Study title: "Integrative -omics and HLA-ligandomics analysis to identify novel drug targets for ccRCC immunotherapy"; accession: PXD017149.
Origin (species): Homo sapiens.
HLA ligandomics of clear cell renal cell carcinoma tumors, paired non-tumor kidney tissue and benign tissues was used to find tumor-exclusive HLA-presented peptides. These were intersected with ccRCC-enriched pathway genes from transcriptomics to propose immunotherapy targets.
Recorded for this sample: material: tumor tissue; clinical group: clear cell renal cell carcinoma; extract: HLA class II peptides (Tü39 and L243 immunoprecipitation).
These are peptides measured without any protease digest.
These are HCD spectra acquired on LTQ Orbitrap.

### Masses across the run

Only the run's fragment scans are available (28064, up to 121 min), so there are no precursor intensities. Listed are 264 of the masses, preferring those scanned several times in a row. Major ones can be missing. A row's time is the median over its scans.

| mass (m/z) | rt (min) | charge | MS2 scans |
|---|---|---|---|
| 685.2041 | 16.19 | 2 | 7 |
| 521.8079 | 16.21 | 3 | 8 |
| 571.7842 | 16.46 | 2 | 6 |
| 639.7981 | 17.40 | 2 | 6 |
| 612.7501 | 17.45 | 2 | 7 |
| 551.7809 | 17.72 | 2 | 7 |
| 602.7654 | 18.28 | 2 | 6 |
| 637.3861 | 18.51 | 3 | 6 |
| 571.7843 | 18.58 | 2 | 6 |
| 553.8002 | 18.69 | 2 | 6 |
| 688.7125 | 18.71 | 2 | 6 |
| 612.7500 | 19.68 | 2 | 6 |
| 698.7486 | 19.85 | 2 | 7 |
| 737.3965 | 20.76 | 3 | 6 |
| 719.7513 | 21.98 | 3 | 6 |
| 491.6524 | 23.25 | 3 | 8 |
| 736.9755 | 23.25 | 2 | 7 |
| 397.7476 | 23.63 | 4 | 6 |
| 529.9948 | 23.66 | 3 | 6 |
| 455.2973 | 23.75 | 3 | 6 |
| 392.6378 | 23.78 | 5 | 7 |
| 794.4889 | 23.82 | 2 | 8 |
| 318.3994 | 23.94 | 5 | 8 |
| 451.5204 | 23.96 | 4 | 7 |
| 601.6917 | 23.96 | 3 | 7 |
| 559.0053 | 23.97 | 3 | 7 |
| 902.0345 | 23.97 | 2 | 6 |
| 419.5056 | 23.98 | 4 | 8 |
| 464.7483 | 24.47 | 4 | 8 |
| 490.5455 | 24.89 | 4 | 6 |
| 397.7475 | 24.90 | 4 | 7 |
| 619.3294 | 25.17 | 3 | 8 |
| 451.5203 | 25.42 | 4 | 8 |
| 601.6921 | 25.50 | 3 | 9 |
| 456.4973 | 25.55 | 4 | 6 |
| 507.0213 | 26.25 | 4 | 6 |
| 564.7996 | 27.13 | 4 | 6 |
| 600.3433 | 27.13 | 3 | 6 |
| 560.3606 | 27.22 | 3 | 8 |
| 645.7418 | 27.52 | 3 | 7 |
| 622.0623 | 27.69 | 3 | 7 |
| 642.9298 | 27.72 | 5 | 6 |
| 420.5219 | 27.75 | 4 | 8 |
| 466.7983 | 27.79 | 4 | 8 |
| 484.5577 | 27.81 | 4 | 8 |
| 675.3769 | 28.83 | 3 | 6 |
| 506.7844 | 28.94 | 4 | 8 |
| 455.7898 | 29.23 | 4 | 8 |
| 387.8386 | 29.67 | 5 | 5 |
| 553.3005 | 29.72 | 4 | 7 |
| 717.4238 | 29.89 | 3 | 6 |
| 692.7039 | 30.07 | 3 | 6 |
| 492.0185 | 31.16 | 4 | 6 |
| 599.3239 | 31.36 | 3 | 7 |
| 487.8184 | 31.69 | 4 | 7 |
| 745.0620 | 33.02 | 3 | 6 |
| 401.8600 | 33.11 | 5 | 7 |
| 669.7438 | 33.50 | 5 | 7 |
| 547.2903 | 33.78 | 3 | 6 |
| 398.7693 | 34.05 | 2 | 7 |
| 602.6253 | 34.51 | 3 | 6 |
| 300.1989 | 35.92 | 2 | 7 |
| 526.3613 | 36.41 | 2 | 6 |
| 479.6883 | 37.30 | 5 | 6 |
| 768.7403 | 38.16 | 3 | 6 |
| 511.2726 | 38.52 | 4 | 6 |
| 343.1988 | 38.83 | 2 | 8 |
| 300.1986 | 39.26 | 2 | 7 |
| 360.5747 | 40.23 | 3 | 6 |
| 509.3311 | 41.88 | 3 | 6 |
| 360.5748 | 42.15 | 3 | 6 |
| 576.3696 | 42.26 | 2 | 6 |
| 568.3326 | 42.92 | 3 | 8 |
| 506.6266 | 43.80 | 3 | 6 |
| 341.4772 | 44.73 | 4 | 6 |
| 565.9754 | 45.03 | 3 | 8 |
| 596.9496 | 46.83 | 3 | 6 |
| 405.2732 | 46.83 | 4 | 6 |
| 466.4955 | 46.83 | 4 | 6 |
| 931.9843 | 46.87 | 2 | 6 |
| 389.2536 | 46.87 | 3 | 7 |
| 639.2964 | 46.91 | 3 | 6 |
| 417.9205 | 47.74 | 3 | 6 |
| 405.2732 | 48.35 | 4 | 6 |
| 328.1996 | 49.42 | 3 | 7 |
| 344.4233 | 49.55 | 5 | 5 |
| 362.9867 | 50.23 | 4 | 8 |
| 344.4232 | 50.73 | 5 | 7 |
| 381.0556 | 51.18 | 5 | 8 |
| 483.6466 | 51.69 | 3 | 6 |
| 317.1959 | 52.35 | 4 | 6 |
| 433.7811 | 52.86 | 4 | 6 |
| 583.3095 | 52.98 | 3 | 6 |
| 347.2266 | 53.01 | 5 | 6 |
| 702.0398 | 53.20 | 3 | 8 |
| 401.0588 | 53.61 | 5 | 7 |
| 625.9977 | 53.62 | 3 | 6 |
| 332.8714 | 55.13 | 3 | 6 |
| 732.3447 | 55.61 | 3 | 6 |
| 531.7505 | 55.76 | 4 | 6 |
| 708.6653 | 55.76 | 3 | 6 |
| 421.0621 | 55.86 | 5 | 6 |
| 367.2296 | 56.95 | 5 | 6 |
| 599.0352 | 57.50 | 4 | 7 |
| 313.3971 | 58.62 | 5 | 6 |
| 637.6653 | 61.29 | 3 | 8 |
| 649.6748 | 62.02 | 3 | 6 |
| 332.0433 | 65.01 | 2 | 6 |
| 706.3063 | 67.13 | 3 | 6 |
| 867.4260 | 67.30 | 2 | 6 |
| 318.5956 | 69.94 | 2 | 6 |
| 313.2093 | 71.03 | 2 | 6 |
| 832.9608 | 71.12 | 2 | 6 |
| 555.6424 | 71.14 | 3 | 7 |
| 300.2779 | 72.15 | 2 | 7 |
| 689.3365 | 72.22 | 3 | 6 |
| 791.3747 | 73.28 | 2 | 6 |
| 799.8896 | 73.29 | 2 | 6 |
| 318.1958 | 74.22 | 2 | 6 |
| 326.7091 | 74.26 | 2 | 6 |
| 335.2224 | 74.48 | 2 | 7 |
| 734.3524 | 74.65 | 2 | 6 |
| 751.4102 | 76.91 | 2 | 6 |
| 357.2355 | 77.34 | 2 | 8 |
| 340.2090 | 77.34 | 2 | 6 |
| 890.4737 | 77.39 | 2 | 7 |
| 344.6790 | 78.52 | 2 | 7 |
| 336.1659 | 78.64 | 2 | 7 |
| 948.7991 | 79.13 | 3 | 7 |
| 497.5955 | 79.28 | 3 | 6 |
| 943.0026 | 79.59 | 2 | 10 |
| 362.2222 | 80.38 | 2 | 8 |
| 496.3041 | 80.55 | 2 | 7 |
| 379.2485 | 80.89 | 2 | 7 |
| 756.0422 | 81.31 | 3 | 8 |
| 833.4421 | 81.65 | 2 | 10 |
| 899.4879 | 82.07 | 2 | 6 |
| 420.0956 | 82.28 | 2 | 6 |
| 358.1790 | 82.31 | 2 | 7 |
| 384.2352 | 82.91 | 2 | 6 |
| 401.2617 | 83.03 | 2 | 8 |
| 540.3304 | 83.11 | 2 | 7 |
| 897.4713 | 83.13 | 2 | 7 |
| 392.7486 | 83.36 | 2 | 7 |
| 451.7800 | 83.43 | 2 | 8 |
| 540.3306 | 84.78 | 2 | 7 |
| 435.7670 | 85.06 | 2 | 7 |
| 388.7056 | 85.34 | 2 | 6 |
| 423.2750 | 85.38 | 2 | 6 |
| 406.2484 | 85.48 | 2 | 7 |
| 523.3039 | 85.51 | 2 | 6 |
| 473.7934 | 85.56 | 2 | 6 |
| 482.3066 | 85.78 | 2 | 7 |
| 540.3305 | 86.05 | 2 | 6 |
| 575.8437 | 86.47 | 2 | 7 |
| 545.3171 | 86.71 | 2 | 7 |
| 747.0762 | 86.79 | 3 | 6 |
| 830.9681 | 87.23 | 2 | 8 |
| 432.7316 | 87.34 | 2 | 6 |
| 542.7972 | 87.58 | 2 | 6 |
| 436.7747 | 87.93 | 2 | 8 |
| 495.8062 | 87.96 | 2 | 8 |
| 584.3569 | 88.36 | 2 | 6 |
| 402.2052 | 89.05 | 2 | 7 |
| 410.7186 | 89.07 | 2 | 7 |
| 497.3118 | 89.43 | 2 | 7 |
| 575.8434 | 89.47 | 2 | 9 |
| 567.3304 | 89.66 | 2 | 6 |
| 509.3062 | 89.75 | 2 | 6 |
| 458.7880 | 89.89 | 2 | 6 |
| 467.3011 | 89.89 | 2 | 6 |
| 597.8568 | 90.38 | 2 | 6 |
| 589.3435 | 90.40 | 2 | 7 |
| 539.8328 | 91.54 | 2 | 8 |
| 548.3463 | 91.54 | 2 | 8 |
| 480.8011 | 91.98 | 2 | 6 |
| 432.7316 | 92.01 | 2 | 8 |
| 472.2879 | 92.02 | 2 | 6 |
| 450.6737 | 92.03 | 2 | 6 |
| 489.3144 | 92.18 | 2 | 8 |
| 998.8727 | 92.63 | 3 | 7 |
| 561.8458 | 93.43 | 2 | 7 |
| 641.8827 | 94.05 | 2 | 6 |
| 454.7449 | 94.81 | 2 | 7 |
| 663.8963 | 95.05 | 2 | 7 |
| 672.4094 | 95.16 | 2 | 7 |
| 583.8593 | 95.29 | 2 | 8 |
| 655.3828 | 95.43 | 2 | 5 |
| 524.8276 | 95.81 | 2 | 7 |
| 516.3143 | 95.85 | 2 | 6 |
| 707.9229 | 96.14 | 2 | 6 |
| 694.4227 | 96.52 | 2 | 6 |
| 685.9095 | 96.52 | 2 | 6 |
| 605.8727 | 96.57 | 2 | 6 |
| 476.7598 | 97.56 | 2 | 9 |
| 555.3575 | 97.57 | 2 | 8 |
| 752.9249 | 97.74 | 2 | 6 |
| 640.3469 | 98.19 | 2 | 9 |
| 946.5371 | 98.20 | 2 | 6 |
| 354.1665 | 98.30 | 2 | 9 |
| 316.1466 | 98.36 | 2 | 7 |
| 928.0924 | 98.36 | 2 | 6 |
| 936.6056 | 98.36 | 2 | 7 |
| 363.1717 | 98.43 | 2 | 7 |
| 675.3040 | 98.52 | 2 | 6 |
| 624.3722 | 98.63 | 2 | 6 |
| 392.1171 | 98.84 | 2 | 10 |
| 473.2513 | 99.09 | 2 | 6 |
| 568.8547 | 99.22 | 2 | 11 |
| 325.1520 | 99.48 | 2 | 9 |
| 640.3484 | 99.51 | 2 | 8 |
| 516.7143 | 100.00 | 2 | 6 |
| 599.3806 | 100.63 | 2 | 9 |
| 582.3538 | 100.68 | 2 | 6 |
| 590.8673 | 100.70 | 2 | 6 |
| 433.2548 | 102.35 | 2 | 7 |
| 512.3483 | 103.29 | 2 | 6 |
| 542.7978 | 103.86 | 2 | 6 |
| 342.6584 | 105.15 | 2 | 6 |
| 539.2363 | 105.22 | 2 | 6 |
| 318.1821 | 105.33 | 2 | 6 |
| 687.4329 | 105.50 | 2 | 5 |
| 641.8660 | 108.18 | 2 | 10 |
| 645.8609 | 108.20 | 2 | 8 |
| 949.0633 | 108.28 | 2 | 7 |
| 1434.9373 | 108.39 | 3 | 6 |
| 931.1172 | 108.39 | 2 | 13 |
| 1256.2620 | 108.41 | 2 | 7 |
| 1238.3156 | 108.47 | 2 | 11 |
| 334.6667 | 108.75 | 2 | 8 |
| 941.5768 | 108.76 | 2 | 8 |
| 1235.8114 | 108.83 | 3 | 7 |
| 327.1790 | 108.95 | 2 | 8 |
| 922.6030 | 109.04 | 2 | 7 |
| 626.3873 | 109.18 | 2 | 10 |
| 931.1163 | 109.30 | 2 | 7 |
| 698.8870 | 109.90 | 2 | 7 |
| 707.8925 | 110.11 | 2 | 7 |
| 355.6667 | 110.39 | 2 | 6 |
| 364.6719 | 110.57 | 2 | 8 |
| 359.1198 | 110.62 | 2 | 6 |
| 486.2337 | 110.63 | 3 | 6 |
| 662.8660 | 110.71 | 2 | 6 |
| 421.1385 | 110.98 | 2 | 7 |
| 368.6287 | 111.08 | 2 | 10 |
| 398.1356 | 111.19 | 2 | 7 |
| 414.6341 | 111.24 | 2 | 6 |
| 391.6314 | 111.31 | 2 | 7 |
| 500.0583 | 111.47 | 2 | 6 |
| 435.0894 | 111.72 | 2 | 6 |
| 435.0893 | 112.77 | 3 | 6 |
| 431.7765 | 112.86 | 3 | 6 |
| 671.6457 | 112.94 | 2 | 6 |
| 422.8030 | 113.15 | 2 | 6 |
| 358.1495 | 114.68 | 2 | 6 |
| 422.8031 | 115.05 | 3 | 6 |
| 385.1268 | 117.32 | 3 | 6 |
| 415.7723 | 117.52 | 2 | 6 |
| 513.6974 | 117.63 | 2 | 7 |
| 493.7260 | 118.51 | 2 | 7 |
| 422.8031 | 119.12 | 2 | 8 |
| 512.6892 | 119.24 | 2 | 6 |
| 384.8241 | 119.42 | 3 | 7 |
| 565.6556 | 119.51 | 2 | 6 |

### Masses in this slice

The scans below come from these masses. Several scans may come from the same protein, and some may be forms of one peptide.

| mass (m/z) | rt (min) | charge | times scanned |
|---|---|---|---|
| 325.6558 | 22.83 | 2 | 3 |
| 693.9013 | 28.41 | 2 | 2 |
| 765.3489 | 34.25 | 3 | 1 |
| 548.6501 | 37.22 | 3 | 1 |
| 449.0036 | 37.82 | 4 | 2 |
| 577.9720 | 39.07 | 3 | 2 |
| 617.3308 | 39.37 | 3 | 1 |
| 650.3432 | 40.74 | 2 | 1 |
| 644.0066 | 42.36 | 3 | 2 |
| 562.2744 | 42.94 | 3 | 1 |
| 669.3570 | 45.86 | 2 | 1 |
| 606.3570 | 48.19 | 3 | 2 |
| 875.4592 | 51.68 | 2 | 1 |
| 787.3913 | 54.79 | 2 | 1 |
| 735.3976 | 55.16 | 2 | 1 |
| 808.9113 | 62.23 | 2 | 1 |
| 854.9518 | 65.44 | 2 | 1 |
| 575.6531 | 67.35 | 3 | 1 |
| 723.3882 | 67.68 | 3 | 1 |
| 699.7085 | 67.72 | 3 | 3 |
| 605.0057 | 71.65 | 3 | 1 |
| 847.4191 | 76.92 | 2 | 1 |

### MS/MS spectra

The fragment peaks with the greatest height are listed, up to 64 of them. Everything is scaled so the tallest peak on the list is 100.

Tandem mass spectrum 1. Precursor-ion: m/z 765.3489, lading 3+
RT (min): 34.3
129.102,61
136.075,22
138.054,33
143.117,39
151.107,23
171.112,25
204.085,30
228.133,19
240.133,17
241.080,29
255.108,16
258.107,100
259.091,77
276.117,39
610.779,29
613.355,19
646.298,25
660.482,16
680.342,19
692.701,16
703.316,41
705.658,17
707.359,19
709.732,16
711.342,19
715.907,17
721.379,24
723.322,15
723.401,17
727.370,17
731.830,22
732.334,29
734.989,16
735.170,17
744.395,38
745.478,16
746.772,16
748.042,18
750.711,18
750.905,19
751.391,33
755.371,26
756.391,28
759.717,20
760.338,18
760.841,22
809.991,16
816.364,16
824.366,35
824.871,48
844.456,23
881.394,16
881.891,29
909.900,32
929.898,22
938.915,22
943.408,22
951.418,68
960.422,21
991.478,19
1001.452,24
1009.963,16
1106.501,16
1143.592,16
What each peak is: y2 = 276.117, b8 = 707.359, b10 = 991.478, b11 = 1106.501, b12++ = 610.779, b13++ = 646.298, b14++ = 703.316, b15++ = 731.830, b16++ = 760.338, b17++ = 824.366, b18++ = 881.394, b19++ = 909.900, b20++ = 960.422, b21++ = 1009.963, y2-H2O = 258.107, y2-NH3 = 259.091, b15-NH3++ = 723.322, b20-H2O++ = 951.418, b21-NH3++ = 1001.452, b15++ 13C = 732.334, b16++ 13C = 760.841, b17++ 13C = 824.871, b18++ 13C = 881.891
Likeliest peptide: GRGGPPGQFHDNANGGQNGTVQE (firm)

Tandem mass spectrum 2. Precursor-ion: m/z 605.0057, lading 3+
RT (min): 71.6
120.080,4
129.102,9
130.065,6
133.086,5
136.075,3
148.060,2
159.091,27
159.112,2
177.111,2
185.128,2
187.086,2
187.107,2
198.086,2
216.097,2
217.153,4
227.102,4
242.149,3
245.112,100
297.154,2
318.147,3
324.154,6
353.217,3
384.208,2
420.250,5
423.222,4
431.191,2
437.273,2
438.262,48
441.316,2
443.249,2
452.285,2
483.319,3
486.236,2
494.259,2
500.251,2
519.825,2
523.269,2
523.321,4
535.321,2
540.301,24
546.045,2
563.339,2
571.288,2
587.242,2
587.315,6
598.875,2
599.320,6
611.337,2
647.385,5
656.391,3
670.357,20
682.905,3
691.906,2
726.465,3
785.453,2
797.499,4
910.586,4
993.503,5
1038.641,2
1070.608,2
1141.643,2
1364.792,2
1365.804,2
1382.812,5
What each peak is: y1 = 148.060, y2 = 245.112, y3 = 431.191, b4 = 441.316, b6 = 726.465, b7 = 797.499, b8 = 910.586, b9 = 1038.641, b9++ = 519.825, b10++ = 563.339, b12++ = 656.391, b13 = 1382.812, b13++ = 691.906, y2-H2O = 227.102, b12-H2O++ = 647.385, b13-H2O = 1364.792, b13-H2O++ = 682.905, precursor-NH3+++ = 599.320, int. SV-CO = 159.112, int. LA = 185.128, int. SV = 187.107, int. QS-H2O = 198.086, int. QS = 216.097, int. IQ = 242.149, Imm-W = 159.091, b13-H2O 13C = 1365.804
Likeliest peptide: KLAKWVAIQSVSAWPE (firm)

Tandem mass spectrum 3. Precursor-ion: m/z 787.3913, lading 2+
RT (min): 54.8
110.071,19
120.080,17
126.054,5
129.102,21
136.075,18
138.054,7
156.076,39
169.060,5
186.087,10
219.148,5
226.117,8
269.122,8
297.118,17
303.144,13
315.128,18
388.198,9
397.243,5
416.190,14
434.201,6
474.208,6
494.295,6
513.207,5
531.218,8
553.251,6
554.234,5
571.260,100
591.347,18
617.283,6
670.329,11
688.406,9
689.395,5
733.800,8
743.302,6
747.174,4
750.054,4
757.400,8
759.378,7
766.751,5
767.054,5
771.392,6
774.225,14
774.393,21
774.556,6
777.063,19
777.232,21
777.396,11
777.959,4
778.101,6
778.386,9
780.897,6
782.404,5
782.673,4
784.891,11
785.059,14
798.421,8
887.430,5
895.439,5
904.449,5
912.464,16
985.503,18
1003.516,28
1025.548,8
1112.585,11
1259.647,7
What each peak is: y1 = 156.076, y2 = 303.144, y4 = 474.208, y5 = 571.260, y6 = 670.329, y7 = 798.421, y8 = 912.464, y9 = 1025.548, y10 = 1112.585, y11 = 1259.647, b3 = 315.128, b8 = 904.449, b9 = 1003.516, y5-NH3 = 554.234, y8-NH3 = 895.439, b2-H2O = 169.060, b3-H2O = 297.118, b5-H2O = 531.218, b8-NH3 = 887.430, b9-H2O = 985.503, precursor-H2O++ = 778.386, int. GQ = 186.087, int. PGN = 269.122, int. PGNF = 416.190, Imm-H = 110.071, Imm-F = 120.080
Likeliest peptide: EGQFSINKVPGNFH (firm)

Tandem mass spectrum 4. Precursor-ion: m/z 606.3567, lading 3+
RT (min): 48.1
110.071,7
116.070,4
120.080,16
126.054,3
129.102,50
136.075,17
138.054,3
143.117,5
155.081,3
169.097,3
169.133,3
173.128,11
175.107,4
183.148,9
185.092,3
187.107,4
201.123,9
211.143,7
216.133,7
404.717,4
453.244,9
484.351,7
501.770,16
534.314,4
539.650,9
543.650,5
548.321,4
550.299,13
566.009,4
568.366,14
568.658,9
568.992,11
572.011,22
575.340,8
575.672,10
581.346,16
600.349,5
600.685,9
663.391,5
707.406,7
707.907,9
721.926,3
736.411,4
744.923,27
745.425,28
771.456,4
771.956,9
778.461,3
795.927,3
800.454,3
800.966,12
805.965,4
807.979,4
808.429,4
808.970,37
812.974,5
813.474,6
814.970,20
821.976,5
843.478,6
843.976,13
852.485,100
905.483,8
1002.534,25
What each peak is: y2 = 175.107, y11++ = 663.391, y12++ = 744.923, y13++ = 808.970, y13+++ = 539.650, y14++ = 852.485, y14+++ = 568.658, b2 = 201.123, b12++ = 778.461, b13++ = 821.976, y12-NH3++ = 736.411, y13-NH3++ = 800.454, y14-H2O++ = 843.478, y14-NH3++ = 843.976, b13-H2O++ = 812.974, a2 = 173.128, precursor-H2O+++ = 600.349, int. SV-H2O = 169.097, int. SV = 187.107, int. SK = 216.133, Imm-Y = 136.075, y14+++ 13C = 568.992, precursor-H2O+++ 13C = 600.685, y12++ 13C = 745.425, b13-H2O++ 13C = 813.474
Likeliest peptide: ISKYILRWRPKNSVG (firm)

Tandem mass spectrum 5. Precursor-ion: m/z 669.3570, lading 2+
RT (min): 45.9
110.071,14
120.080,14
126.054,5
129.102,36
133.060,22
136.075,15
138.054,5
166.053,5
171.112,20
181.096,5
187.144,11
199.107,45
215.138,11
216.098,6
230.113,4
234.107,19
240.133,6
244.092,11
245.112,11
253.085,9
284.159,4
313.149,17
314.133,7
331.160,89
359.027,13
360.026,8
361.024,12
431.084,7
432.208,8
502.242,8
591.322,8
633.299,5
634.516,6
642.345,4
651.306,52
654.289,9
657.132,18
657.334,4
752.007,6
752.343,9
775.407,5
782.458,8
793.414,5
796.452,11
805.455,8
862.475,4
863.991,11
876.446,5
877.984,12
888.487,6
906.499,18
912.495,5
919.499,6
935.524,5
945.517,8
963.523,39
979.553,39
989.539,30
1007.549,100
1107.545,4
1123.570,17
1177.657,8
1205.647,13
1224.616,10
What each peak is: y1 = 133.060, y2 = 234.107, y3 = 331.160, y4 = 432.208, y10 = 1123.570, y11 = 1224.616, b2 = 215.138, b5 = 591.322, b7 = 805.455, b8 = 906.499, b9 = 1007.549, b11 = 1205.647, y2-H2O = 216.098, y3-H2O = 313.149, y3-NH3 = 314.133, b8-H2O = 888.487, b9-H2O = 989.539, a2 = 187.144, a9 = 979.553, a11 = 1177.657, int. TP-CO = 171.112, int. TP-H2O = 181.096, int. TP = 199.107, Imm-Y = 136.075
Likeliest peptide: ITGYRITTTPTN (firm)

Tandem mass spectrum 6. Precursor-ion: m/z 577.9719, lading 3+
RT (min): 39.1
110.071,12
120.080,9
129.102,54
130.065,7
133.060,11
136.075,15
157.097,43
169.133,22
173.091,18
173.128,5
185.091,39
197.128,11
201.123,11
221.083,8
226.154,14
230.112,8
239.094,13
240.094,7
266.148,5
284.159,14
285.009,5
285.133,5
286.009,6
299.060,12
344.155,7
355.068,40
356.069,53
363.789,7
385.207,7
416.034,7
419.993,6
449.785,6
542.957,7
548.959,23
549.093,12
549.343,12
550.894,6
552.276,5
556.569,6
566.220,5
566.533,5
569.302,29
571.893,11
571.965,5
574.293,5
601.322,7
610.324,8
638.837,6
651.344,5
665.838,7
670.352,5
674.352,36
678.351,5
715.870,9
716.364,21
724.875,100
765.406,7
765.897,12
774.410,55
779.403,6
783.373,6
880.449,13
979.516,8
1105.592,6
What each peak is: y2 = 173.091, y3 = 230.112, y4 = 344.155, y6 = 569.302, y7 = 670.352, y13++ = 674.352, y14++ = 724.875, y15++ = 774.410, y16+++ = 548.959, b2 = 185.091, b3 = 284.159, b4 = 385.207, y6-NH3 = 552.276, y13-NH3++ = 665.838, y14-H2O++ = 715.870, y14-NH3++ = 716.364, y15-H2O++ = 765.406, y15-NH3++ = 765.897, b3-H2O = 266.148, a2 = 157.097, precursor-H2O+++ = 571.965, int. PV-CO = 169.133, int. VT-CO = 173.128, int. PV = 197.128, int. VT = 201.123, int. PK = 226.154, Imm-Y = 136.075
Likeliest peptide: SPVTGYRVTTTPKNGPG (firm)

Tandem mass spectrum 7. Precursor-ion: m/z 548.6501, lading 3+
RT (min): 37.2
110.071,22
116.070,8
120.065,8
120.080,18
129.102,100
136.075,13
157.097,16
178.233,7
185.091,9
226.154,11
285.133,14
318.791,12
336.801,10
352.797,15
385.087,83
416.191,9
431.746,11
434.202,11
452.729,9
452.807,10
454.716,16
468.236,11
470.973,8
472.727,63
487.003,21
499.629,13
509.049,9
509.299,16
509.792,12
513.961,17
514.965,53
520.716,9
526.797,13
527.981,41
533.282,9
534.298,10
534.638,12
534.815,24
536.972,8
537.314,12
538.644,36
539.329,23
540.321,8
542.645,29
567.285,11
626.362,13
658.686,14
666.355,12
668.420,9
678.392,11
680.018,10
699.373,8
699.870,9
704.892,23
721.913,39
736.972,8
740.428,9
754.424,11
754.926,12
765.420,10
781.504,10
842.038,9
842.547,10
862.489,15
What each peak is: y1 = 120.065, y6 = 626.362, y10++ = 539.329, b2 = 185.091, b5 = 567.285, b6 = 666.355, b7 = 765.420, b8 = 862.489, b8++ = 431.746, b9++ = 509.792, y13-NH3++ = 721.913, b13-NH3++ = 704.892, b14-NH3++ = 754.424, a2 = 157.097, precursor-H2O+++ = 542.645, int. PPREVV = 678.392, b14-NH3++ 13C = 754.926
Likeliest peptide: SPPREVVPRPRPGVT (firm)

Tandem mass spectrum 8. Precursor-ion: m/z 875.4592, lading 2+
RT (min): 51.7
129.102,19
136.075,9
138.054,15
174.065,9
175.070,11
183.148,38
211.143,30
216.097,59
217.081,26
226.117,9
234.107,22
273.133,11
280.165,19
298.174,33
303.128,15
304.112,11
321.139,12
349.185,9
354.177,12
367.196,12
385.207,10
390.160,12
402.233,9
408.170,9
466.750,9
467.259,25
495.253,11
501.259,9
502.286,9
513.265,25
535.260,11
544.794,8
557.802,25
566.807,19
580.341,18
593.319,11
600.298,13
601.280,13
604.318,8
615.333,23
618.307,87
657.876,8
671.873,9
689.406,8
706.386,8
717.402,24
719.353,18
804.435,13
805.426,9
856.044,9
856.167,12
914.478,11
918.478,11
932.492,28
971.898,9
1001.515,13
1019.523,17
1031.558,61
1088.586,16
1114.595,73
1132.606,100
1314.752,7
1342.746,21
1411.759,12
What each peak is: y2 = 234.107, y3 = 321.139, y4 = 408.170, y6 = 618.307, y7 = 719.353, b2 = 211.143, b4 = 467.259, b5 = 580.341, b6 = 717.402, b7 = 804.435, b8 = 932.492, b8++ = 466.750, b9 = 1031.558, b10 = 1132.606, b10++ = 566.807, b11++ = 615.333, b12 = 1342.746, b12++ = 671.873, y2-H2O = 216.097, y2-NH3 = 217.081, y3-H2O = 303.128, y3-NH3 = 304.112, y4-H2O = 390.160, y6-H2O = 600.298, y6-NH3 = 601.280, b8-H2O = 914.478, b10-H2O = 1114.595, b10-H2O++ = 557.802, b13-H2O = 1411.759, b13-H2O++ = 706.386, a2 = 183.148, a6 = 689.406, a12 = 1314.752, int. SS = 175.070, int. PQ = 226.117, int. VTP-H2O = 280.165, int. VTP = 298.174, int. PQQ = 354.177, int. PLSS = 385.207, int. PLSSQ = 513.265, int. PQQIH = 604.318
Likeliest peptide: LPQQIHSQVTPLSSQS (firm)

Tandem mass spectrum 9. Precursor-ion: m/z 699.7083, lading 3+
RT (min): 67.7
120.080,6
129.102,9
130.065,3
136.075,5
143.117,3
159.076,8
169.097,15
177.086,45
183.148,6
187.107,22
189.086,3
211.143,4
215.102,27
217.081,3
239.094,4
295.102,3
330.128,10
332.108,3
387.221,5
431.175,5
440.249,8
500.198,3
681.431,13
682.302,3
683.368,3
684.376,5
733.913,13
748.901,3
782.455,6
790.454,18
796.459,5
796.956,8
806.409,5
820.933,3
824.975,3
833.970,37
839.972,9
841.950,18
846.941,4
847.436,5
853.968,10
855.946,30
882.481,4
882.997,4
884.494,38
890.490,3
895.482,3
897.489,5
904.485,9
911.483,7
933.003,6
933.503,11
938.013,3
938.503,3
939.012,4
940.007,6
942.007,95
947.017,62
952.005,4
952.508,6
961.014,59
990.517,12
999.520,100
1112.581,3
What each peak is: y2 = 177.086, y4 = 387.221, y7 = 683.368, y10 = 1112.581, y12++ = 684.376, y13++ = 733.913, y14++ = 790.454, y15++ = 833.970, y16++ = 884.494, y17++ = 942.007, y18++ = 999.520, b2 = 215.102, b3 = 330.128, b4 = 431.175, b15++ = 855.946, b17++ = 961.014, y2-H2O = 159.076, y5-H2O = 440.249, y17-H2O++ = 933.003, y18-H2O++ = 990.517, b5-H2O = 500.198, b15-H2O++ = 846.941, b15-NH3++ = 847.436, b17-H2O++ = 952.005, b17-NH3++ = 952.508, a2 = 187.107, int. AP = 169.097, int. PI-CO = 183.148, int. TS = 189.086, int. PI = 211.143, int. DT = 217.081, int. DDT = 332.108, y17-H2O++ 13C = 933.503
Likeliest peptide: VDDTSIVVRWSRPQAPITG (firm)

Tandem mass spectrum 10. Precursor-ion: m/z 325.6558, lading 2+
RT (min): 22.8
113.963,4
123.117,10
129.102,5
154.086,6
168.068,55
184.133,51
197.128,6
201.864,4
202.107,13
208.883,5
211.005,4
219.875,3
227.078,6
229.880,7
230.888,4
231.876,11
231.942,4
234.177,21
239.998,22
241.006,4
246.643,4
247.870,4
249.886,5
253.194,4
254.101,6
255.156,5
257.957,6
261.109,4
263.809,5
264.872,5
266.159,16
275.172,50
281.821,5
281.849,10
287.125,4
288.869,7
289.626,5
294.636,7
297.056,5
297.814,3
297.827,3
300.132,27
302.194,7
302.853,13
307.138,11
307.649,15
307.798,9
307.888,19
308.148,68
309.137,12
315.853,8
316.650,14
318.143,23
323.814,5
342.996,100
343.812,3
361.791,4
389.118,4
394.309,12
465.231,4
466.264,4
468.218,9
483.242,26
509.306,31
What each peak is: none made
Likeliest peptide: no confident match

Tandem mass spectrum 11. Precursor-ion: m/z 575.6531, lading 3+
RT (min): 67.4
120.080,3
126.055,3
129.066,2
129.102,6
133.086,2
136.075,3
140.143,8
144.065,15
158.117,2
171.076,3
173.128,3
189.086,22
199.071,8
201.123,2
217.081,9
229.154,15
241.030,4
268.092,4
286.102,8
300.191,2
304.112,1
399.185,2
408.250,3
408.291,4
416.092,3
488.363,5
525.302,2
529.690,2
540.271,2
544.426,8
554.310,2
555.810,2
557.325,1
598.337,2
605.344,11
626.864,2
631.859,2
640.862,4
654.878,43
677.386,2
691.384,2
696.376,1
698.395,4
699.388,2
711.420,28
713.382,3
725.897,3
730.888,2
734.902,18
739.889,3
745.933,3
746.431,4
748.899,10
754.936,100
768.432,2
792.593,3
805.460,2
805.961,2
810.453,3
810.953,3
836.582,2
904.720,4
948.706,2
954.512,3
What each peak is: y2 = 229.154, y3 = 300.191, y5 = 525.302, y7 = 768.432, y8 = 954.512, y9++ = 555.810, y10++ = 605.344, y11++ = 654.878, y12++ = 711.420, y13++ = 754.936, y14++ = 805.460, b2 = 217.081, b3 = 304.112, b12++ = 713.382, b13++ = 748.899, y13-H2O++ = 745.933, b2-H2O = 199.071, b3-H2O = 286.102, b4-H2O = 399.185, b13-H2O++ = 739.889, a2 = 189.086, int. SI-CO = 173.128, int. SI = 201.123, y13-H2O++ 13C = 746.431, y14++ 13C = 805.961
Likeliest peptide: DTSIVVRWSRPQAPI (firm)

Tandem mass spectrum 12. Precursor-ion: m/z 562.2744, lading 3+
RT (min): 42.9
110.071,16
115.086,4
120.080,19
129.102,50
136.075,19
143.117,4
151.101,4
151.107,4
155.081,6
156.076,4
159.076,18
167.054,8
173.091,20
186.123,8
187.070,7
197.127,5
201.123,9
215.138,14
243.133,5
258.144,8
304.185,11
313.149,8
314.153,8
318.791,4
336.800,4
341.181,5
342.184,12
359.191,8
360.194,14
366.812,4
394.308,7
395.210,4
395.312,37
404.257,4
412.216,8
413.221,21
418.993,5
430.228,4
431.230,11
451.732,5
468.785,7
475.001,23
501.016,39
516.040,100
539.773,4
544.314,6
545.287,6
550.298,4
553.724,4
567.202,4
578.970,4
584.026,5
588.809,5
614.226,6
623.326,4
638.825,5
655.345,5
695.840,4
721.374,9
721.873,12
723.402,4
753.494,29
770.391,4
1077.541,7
What each peak is: none made
Likeliest peptide: no peptide assigned

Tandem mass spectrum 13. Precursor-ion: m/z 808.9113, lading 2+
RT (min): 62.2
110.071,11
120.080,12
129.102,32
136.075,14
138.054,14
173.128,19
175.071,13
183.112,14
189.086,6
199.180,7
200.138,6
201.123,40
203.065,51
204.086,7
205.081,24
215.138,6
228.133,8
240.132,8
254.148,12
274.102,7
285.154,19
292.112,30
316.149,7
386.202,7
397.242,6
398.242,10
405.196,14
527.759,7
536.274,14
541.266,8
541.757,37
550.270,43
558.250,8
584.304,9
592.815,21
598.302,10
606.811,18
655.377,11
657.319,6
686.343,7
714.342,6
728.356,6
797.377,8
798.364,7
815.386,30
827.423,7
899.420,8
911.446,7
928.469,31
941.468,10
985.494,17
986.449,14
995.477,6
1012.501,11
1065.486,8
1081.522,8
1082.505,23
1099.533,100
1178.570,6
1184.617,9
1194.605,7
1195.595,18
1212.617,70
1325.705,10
What each peak is: y2 = 205.081, y3 = 292.112, y4 = 405.196, b2 = 201.123, b4 = 386.202, b6 = 558.250, b7 = 686.343, b8 = 815.386, b9 = 928.469, b10 = 985.494, b11 = 1099.533, b11++ = 550.270, b12 = 1212.617, b12++ = 606.811, b13 = 1325.705, y3-H2O = 274.102, b2-H2O = 183.112, b3-H2O = 254.148, b8-H2O = 797.377, b8-NH3 = 798.364, b9-NH3 = 911.446, b11-H2O = 1081.522, b11-NH3 = 1082.505, b11-H2O++ = 541.266, b11-NH3++ = 541.757, b12-H2O = 1194.605, b12-NH3 = 1195.595, b12-NH3++ = 598.302, a2 = 173.128, a12 = 1184.617, int. SD-CO = 175.071, int. NI-CO = 200.138, int. SD = 203.065, int. NI = 228.133, int. IGN = 285.154, int. ISD = 316.149
Likeliest peptide: ISANGDKEIGNIISDA (firm)

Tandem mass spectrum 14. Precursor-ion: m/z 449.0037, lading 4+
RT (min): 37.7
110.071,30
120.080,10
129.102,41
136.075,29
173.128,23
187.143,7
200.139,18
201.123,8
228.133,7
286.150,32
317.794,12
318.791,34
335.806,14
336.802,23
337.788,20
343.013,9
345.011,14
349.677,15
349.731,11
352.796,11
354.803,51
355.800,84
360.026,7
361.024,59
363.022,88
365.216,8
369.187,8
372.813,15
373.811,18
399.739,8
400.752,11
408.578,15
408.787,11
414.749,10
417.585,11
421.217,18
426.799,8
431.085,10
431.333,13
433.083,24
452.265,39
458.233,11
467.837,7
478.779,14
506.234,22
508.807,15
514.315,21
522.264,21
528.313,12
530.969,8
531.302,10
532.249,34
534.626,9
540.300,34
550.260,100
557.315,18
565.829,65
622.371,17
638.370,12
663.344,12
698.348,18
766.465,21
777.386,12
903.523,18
What each peak is: y4 = 369.187, y6 = 638.370, y7 = 766.465, y8 = 903.523, y8++ = 452.265, y9++ = 508.807, y10++ = 565.829, y11++ = 622.371, b2 = 286.150, b4 = 550.260, b5 = 663.344, b6 = 777.386, b13+++ = 540.300, y10-NH3++ = 557.315, b4-H2O = 532.249, a3 = 421.217, a4 = 522.264, Imm-H = 110.071, Imm-Y = 136.075
Likeliest peptide: REYTINIHKRIHGVG (firm)

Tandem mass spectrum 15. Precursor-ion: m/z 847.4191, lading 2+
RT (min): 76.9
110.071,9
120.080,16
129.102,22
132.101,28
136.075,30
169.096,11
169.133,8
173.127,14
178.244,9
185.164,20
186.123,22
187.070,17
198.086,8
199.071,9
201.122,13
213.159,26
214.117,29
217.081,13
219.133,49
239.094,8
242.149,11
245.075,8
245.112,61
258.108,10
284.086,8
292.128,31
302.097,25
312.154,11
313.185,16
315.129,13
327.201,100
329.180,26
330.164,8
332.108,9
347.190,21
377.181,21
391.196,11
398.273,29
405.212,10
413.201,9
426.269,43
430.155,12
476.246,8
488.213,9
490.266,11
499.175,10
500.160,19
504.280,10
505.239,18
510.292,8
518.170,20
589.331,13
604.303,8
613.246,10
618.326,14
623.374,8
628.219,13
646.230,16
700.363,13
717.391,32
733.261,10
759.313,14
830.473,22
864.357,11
What each peak is: y1 = 132.101, y2 = 219.133, y3 = 347.190, y8 = 864.357, b2 = 213.159, b3 = 327.201, b4 = 426.269, b5 = 589.331, b6 = 717.391, b7 = 830.473, y2-H2O = 201.122, y3-H2O = 329.180, y3-NH3 = 330.164, y7-H2O = 759.313, b6-NH3 = 700.363, a2 = 185.164, a4 = 398.273, int. VN-CO = 186.123, int. GE = 187.070, int. SE-H2O = 199.071, int. VN = 214.117, int. SE = 217.081, int. QI = 242.149, int. ED = 245.075, int. EQ = 258.108, int. EDG-H2O = 284.086, int. YQ = 292.128, int. EDG = 302.097, int. VNV = 313.185, int. GEQ = 315.129, int. SED = 332.108, int. NVY = 377.181, int. VYQ = 391.196, int. YQI = 405.212, int. DGEQ = 430.155, int. VNVY = 476.246, int. VYQI = 504.280, int. NVYQ = 505.239, Imm-Y = 136.075
Likeliest peptide: IVNVYQISEDGEQSL (firm)

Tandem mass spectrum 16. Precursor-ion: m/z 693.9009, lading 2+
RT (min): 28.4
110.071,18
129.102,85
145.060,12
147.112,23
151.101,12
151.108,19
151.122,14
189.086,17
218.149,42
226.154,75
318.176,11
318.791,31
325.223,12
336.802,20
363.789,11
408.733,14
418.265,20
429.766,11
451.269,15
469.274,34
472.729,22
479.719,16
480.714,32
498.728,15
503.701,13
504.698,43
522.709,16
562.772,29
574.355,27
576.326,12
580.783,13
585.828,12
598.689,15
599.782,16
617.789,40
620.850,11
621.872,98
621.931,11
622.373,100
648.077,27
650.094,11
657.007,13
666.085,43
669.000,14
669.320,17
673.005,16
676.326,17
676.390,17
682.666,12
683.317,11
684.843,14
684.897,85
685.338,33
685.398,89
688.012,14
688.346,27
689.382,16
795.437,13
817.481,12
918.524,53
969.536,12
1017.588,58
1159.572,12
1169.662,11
What each peak is: y1 = 147.112, y2 = 218.149, y4 = 418.265, y6 = 574.355, y7 = 689.382, y8 = 817.481, y9 = 918.524, y10 = 1017.588, y12++ = 621.872, b2 = 145.060, b5 = 469.274, b10 = 969.536, b12 = 1169.662, b13++ = 620.850, y1-H2O = 129.102, b5-H2O = 451.269, b8-H2O = 795.437, b12-H2O++ = 576.326, precursor-H2O++ = 684.897, precursor-NH3++ = 685.398, int. PKV = 325.223, y12++ 13C = 622.373
Likeliest peptide: GSPKVTKDGVTVAK (firm)

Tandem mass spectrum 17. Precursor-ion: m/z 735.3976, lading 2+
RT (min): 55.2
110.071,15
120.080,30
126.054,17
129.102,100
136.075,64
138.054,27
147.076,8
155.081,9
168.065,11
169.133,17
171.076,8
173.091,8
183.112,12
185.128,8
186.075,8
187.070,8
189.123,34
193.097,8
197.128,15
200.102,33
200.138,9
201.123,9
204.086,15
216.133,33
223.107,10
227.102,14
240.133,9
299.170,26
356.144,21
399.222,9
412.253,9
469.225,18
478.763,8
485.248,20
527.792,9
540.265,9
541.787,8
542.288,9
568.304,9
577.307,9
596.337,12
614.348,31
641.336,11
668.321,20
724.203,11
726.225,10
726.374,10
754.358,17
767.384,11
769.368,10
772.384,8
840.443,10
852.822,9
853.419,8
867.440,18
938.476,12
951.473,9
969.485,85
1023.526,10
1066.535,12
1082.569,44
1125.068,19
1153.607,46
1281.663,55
What each peak is: y2 = 189.123, b2 = 216.133, b4 = 412.253, b6 = 614.348, b8 = 840.443, b9 = 969.485, b9++ = 485.248, b10 = 1082.569, b10++ = 541.787, b11 = 1153.607, b11++ = 577.307, b12 = 1281.663, b12++ = 641.336, y3-H2O = 299.170, b6-H2O = 596.337, b9-H2O = 951.473, b11-H2O++ = 568.304, int. PEE = 356.144, int. PVTT = 399.222, int. PEEI = 469.225, int. PEEIA = 540.265, int. PEEIAQ = 668.321, b10++ 13C = 542.288
Likeliest peptide: SKPVTTPEEIAQVA (firm)

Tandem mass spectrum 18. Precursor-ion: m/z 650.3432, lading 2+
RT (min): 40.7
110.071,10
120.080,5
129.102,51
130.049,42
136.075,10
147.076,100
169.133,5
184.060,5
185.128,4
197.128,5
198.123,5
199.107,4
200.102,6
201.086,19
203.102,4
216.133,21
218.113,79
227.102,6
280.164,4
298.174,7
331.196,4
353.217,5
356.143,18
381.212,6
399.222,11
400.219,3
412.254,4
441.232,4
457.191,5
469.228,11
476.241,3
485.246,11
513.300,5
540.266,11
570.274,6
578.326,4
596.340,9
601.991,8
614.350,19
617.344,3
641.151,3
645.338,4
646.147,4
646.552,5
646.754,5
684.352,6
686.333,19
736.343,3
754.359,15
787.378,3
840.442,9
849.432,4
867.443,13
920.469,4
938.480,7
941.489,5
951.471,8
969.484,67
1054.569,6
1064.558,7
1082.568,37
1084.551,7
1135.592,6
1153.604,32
Against scan 17, this peptide measures about 170.11 Da lighter. Shared peaks include that scan's b2, b4, b6, b8, b9, b9++, b10 and b11.
What each peak is: y1 = 147.076, y2 = 218.113, y3 = 331.196, y6 = 686.333, y7 = 787.378, y10 = 1084.551, b2 = 216.133, b4 = 412.254, b5 = 513.300, b6 = 614.350, b8 = 840.442, b9 = 969.484, b9++ = 485.246, b10 = 1082.568, b11 = 1153.604, y1-NH3 = 130.049, y2-H2O = 200.102, y2-NH3 = 201.086, b2-H2O = 198.123, b2-NH3 = 199.107, b6-H2O = 596.340, b9-H2O = 951.471, b9-H2O++ = 476.241, b10-H2O = 1064.558, b11-H2O = 1135.592, a9 = 941.489, a10 = 1054.569, int. PV-CO = 169.133, int. IA = 185.128, int. PV = 197.128, int. TT = 203.102, int. PE = 227.102, int. PVT-H2O = 280.164, int. PVT = 298.174, int. PEE = 356.143, int. PVTT = 399.222, int. TPEE = 457.191, int. PEEI = 469.228, int. PEEIA = 540.266
Likeliest peptide: SKPVTTPEEIAQ (firm)

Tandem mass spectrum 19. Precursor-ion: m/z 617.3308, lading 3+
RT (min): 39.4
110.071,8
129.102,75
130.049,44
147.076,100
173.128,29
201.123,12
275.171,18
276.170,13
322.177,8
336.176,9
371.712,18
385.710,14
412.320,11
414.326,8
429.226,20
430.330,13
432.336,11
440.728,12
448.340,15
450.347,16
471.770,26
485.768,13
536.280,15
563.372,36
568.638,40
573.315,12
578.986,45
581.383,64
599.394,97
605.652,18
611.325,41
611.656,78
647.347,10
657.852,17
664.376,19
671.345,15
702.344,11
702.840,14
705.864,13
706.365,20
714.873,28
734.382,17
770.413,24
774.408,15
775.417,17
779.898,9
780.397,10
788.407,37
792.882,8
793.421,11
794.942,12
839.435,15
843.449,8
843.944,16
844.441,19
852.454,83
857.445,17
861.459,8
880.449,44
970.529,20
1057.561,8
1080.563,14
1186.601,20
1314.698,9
What each peak is: y1 = 147.076, y2 = 275.171, y4 = 536.280, y5 = 664.376, y6 = 793.421, y7 = 880.449, y7++ = 440.728, y9 = 1080.563, y13++ = 775.417, y15+++ = 578.986, b6 = 671.345, b6++ = 336.176, b7 = 770.413, b7++ = 385.710, b8 = 857.445, b8++ = 429.226, b9 = 970.529, b9++ = 485.768, b10 = 1057.561, b11 = 1186.601, b12 = 1314.698, b12++ = 657.852, b13++ = 714.873, b14++ = 788.407, b15++ = 852.454, y1-NH3 = 130.049, y5-NH3 = 647.347, b8-H2O = 839.435, b13-H2O++ = 705.864, b13-NH3++ = 706.365, b14-NH3++ = 779.898, b15-H2O++ = 843.449, b15-NH3++ = 843.944, precursor-H2O+++ = 611.325, precursor-NH3+++ = 611.656, int. SL-CO = 173.128, int. SL = 201.123, int. FK = 276.170, b14-NH3++ 13C = 780.397, b15-NH3++ 13C = 844.441
Likeliest peptide: DGKDRVVSLSEKNFKQ (firm)

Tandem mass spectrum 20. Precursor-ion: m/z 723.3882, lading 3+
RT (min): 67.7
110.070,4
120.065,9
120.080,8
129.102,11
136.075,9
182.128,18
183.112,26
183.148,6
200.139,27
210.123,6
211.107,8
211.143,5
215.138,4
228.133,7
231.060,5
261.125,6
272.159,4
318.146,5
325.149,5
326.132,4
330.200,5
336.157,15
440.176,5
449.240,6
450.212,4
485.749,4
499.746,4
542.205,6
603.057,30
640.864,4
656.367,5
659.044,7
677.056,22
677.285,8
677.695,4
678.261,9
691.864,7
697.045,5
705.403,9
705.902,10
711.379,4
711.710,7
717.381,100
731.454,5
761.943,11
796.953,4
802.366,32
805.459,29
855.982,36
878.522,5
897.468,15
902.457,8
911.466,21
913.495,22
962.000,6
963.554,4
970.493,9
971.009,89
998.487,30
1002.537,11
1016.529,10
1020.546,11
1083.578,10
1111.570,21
What each peak is: y1 = 120.065, y3 = 330.200, y12++ = 705.403, y13++ = 761.943, y14++ = 805.459, y15++ = 855.982, y16++ = 913.495, y17++ = 971.009, y18++ = 1020.546, b2 = 228.133, y2-H2O = 215.138, y14-NH3++ = 796.953, y17-H2O++ = 962.000, b2-H2O = 210.123, b2-NH3 = 211.107, b3-H2O = 325.149, b3-NH3 = 326.132, b4-H2O = 440.176, b5-NH3 = 542.205, b16-NH3++ = 911.466, b18-NH3++ = 1016.529, a2 = 200.139, precursor-H2O+++ = 717.381, int. PI-CO = 183.148, int. PI = 211.143, int. DD = 231.060, y12++ 13C = 705.902
Likeliest peptide: QVDDTSIVVRWSRPQAPIT (firm)

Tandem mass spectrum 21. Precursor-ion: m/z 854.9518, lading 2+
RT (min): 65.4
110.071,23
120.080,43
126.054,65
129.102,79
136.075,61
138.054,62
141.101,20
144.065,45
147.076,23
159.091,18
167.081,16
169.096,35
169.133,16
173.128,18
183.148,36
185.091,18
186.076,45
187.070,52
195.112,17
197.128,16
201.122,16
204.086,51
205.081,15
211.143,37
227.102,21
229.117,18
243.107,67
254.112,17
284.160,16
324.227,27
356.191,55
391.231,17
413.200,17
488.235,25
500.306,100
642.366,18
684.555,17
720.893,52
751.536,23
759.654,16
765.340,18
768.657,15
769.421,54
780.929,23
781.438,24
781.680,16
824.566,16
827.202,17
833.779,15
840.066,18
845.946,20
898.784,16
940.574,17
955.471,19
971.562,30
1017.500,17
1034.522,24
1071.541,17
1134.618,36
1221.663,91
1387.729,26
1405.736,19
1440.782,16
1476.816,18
What each peak is: y2 = 205.081, y5 = 488.235, b2 = 169.096, b9 = 971.562, b10 = 1134.618, b11 = 1221.663, b13 = 1405.736, y2-H2O = 187.070, b13-H2O = 1387.729, a2 = 141.101, precursor-H2O++ = 845.946, int. PSV = 284.160, int. PSVE = 413.200, Imm-Y = 136.075
Likeliest peptide: APITGYRIVYSPSVEG (good)

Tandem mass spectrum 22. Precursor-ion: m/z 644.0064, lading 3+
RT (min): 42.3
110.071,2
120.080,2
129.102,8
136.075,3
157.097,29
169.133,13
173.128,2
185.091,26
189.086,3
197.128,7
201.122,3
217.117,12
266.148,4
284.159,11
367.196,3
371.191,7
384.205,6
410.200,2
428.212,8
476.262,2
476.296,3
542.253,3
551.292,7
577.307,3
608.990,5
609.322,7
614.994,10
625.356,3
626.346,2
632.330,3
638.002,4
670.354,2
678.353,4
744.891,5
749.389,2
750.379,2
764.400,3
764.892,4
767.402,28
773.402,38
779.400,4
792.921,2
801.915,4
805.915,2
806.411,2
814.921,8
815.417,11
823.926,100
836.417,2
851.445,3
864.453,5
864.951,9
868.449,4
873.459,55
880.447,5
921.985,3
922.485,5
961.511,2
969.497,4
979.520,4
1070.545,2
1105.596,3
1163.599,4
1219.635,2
Against scan 6, the neutral mass is about 198.10 Da heavier. The peaks in common include that scan's b2 and b3. Moved by the same mass: that scan's y2 to 371.191 (y4 here), y3 to 428.212 (y5 here), y4 to 542.253 (y6 here), y6 to 767.402 (y8 here), y7 to 868.449 (y9 here).
What each peak is: y2 = 217.117, y4 = 371.191, y5 = 428.212, y6 = 542.253, y7 = 670.354, y8 = 767.402, y8++ = 384.205, y9 = 868.449, y10 = 969.497, y11 = 1070.545, y14++ = 744.891, y15++ = 773.402, y16++ = 823.926, y17++ = 873.459, y18++ = 921.985, y18+++ = 614.994, b2 = 185.091, b3 = 284.159, b9 = 961.511, b11 = 1163.599, y5-H2O = 410.200, y8-H2O = 749.389, y8-NH3 = 750.379, y15-H2O++ = 764.400, y15-NH3++ = 764.892, y16-H2O++ = 814.921, y16-NH3++ = 815.417, y17-H2O++ = 864.453, y17-NH3++ = 864.951, b3-H2O = 266.148, b4-H2O = 367.196, a2 = 157.097, precursor-H2O+++ = 638.002, int. PV-CO = 169.133, int. VT-CO = 173.128, int. PV = 197.128, int. VT = 201.122, int. GYRV = 476.262, int. PKNGPG = 551.292, Imm-Y = 136.075, y18++ 13C = 922.485
Likeliest peptide: SPVTGYRVTTTPKNGPGPT (firm)

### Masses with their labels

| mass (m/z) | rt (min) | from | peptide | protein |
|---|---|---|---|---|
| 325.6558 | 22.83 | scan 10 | no label | - |
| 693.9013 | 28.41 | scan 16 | GSPKVTKDGVTVAK | HSPD1 |
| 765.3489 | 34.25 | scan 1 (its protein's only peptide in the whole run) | GRGGPPGQFHDNANGGQNGTVQE | KHSRP (rests on one peptide) |
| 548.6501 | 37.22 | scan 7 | SPPREVVPRPRPGVT | FN1 |
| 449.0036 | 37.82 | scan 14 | REYTINIHKRIHGVG | RPL31 |
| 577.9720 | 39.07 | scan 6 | SPVTGYRVTTTPKNGPG | FN1 |
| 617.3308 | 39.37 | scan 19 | DGKDRVVSLSEKNFKQ | CASQ2 |
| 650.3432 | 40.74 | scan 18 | SKPVTTPEEIAQ | HSPD1 |
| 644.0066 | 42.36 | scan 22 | SPVTGYRVTTTPKNGPGPT | FN1 |
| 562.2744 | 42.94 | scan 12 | no label | - |
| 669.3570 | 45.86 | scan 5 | ITGYRITTTPTN | FN1 |
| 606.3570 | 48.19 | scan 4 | ISKYILRWRPKNSVG | FN1 |
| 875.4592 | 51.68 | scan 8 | LPQQIHSQVTPLSSQS | LTBP1 |
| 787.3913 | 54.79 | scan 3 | EGQFSINKVPGNFH | ERGIC1 |
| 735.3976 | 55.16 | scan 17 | SKPVTTPEEIAQVA | HSPD1 |
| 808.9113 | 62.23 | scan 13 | ISANGDKEIGNIISDA | HSPD1 |
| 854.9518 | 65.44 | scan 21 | APITGYRIVYSPSVEG | FN1 |
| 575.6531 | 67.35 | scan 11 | DTSIVVRWSRPQAPI | FN1 |
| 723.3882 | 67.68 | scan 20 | QVDDTSIVVRWSRPQAPIT | FN1 |
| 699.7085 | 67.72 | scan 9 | VDDTSIVVRWSRPQAPITG | FN1 |
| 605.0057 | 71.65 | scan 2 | KLAKWVAIQSVSAWPE | CNDP2 |
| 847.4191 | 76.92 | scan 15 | IVNVYQISEDGEQSL | FN1 |

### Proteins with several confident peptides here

- Scans 4, 5, 6, 7, 9, 11, 15, 20, 21 and 22: 10 peptides of Fibronectin (FN1, P02751). These scans cover residues 638-652, 787-801, 821-851, 1203-1214, 1658-1676 and 2033-2047 of its 2477 residues.
- Scans 13, 16, 17 and 18: 4 peptides of 60 kDa heat shock protein, mitochondrial (HSPD1, P10809). These scans cover residues 69-82, 159-172 and 174-189 of its 573 residues.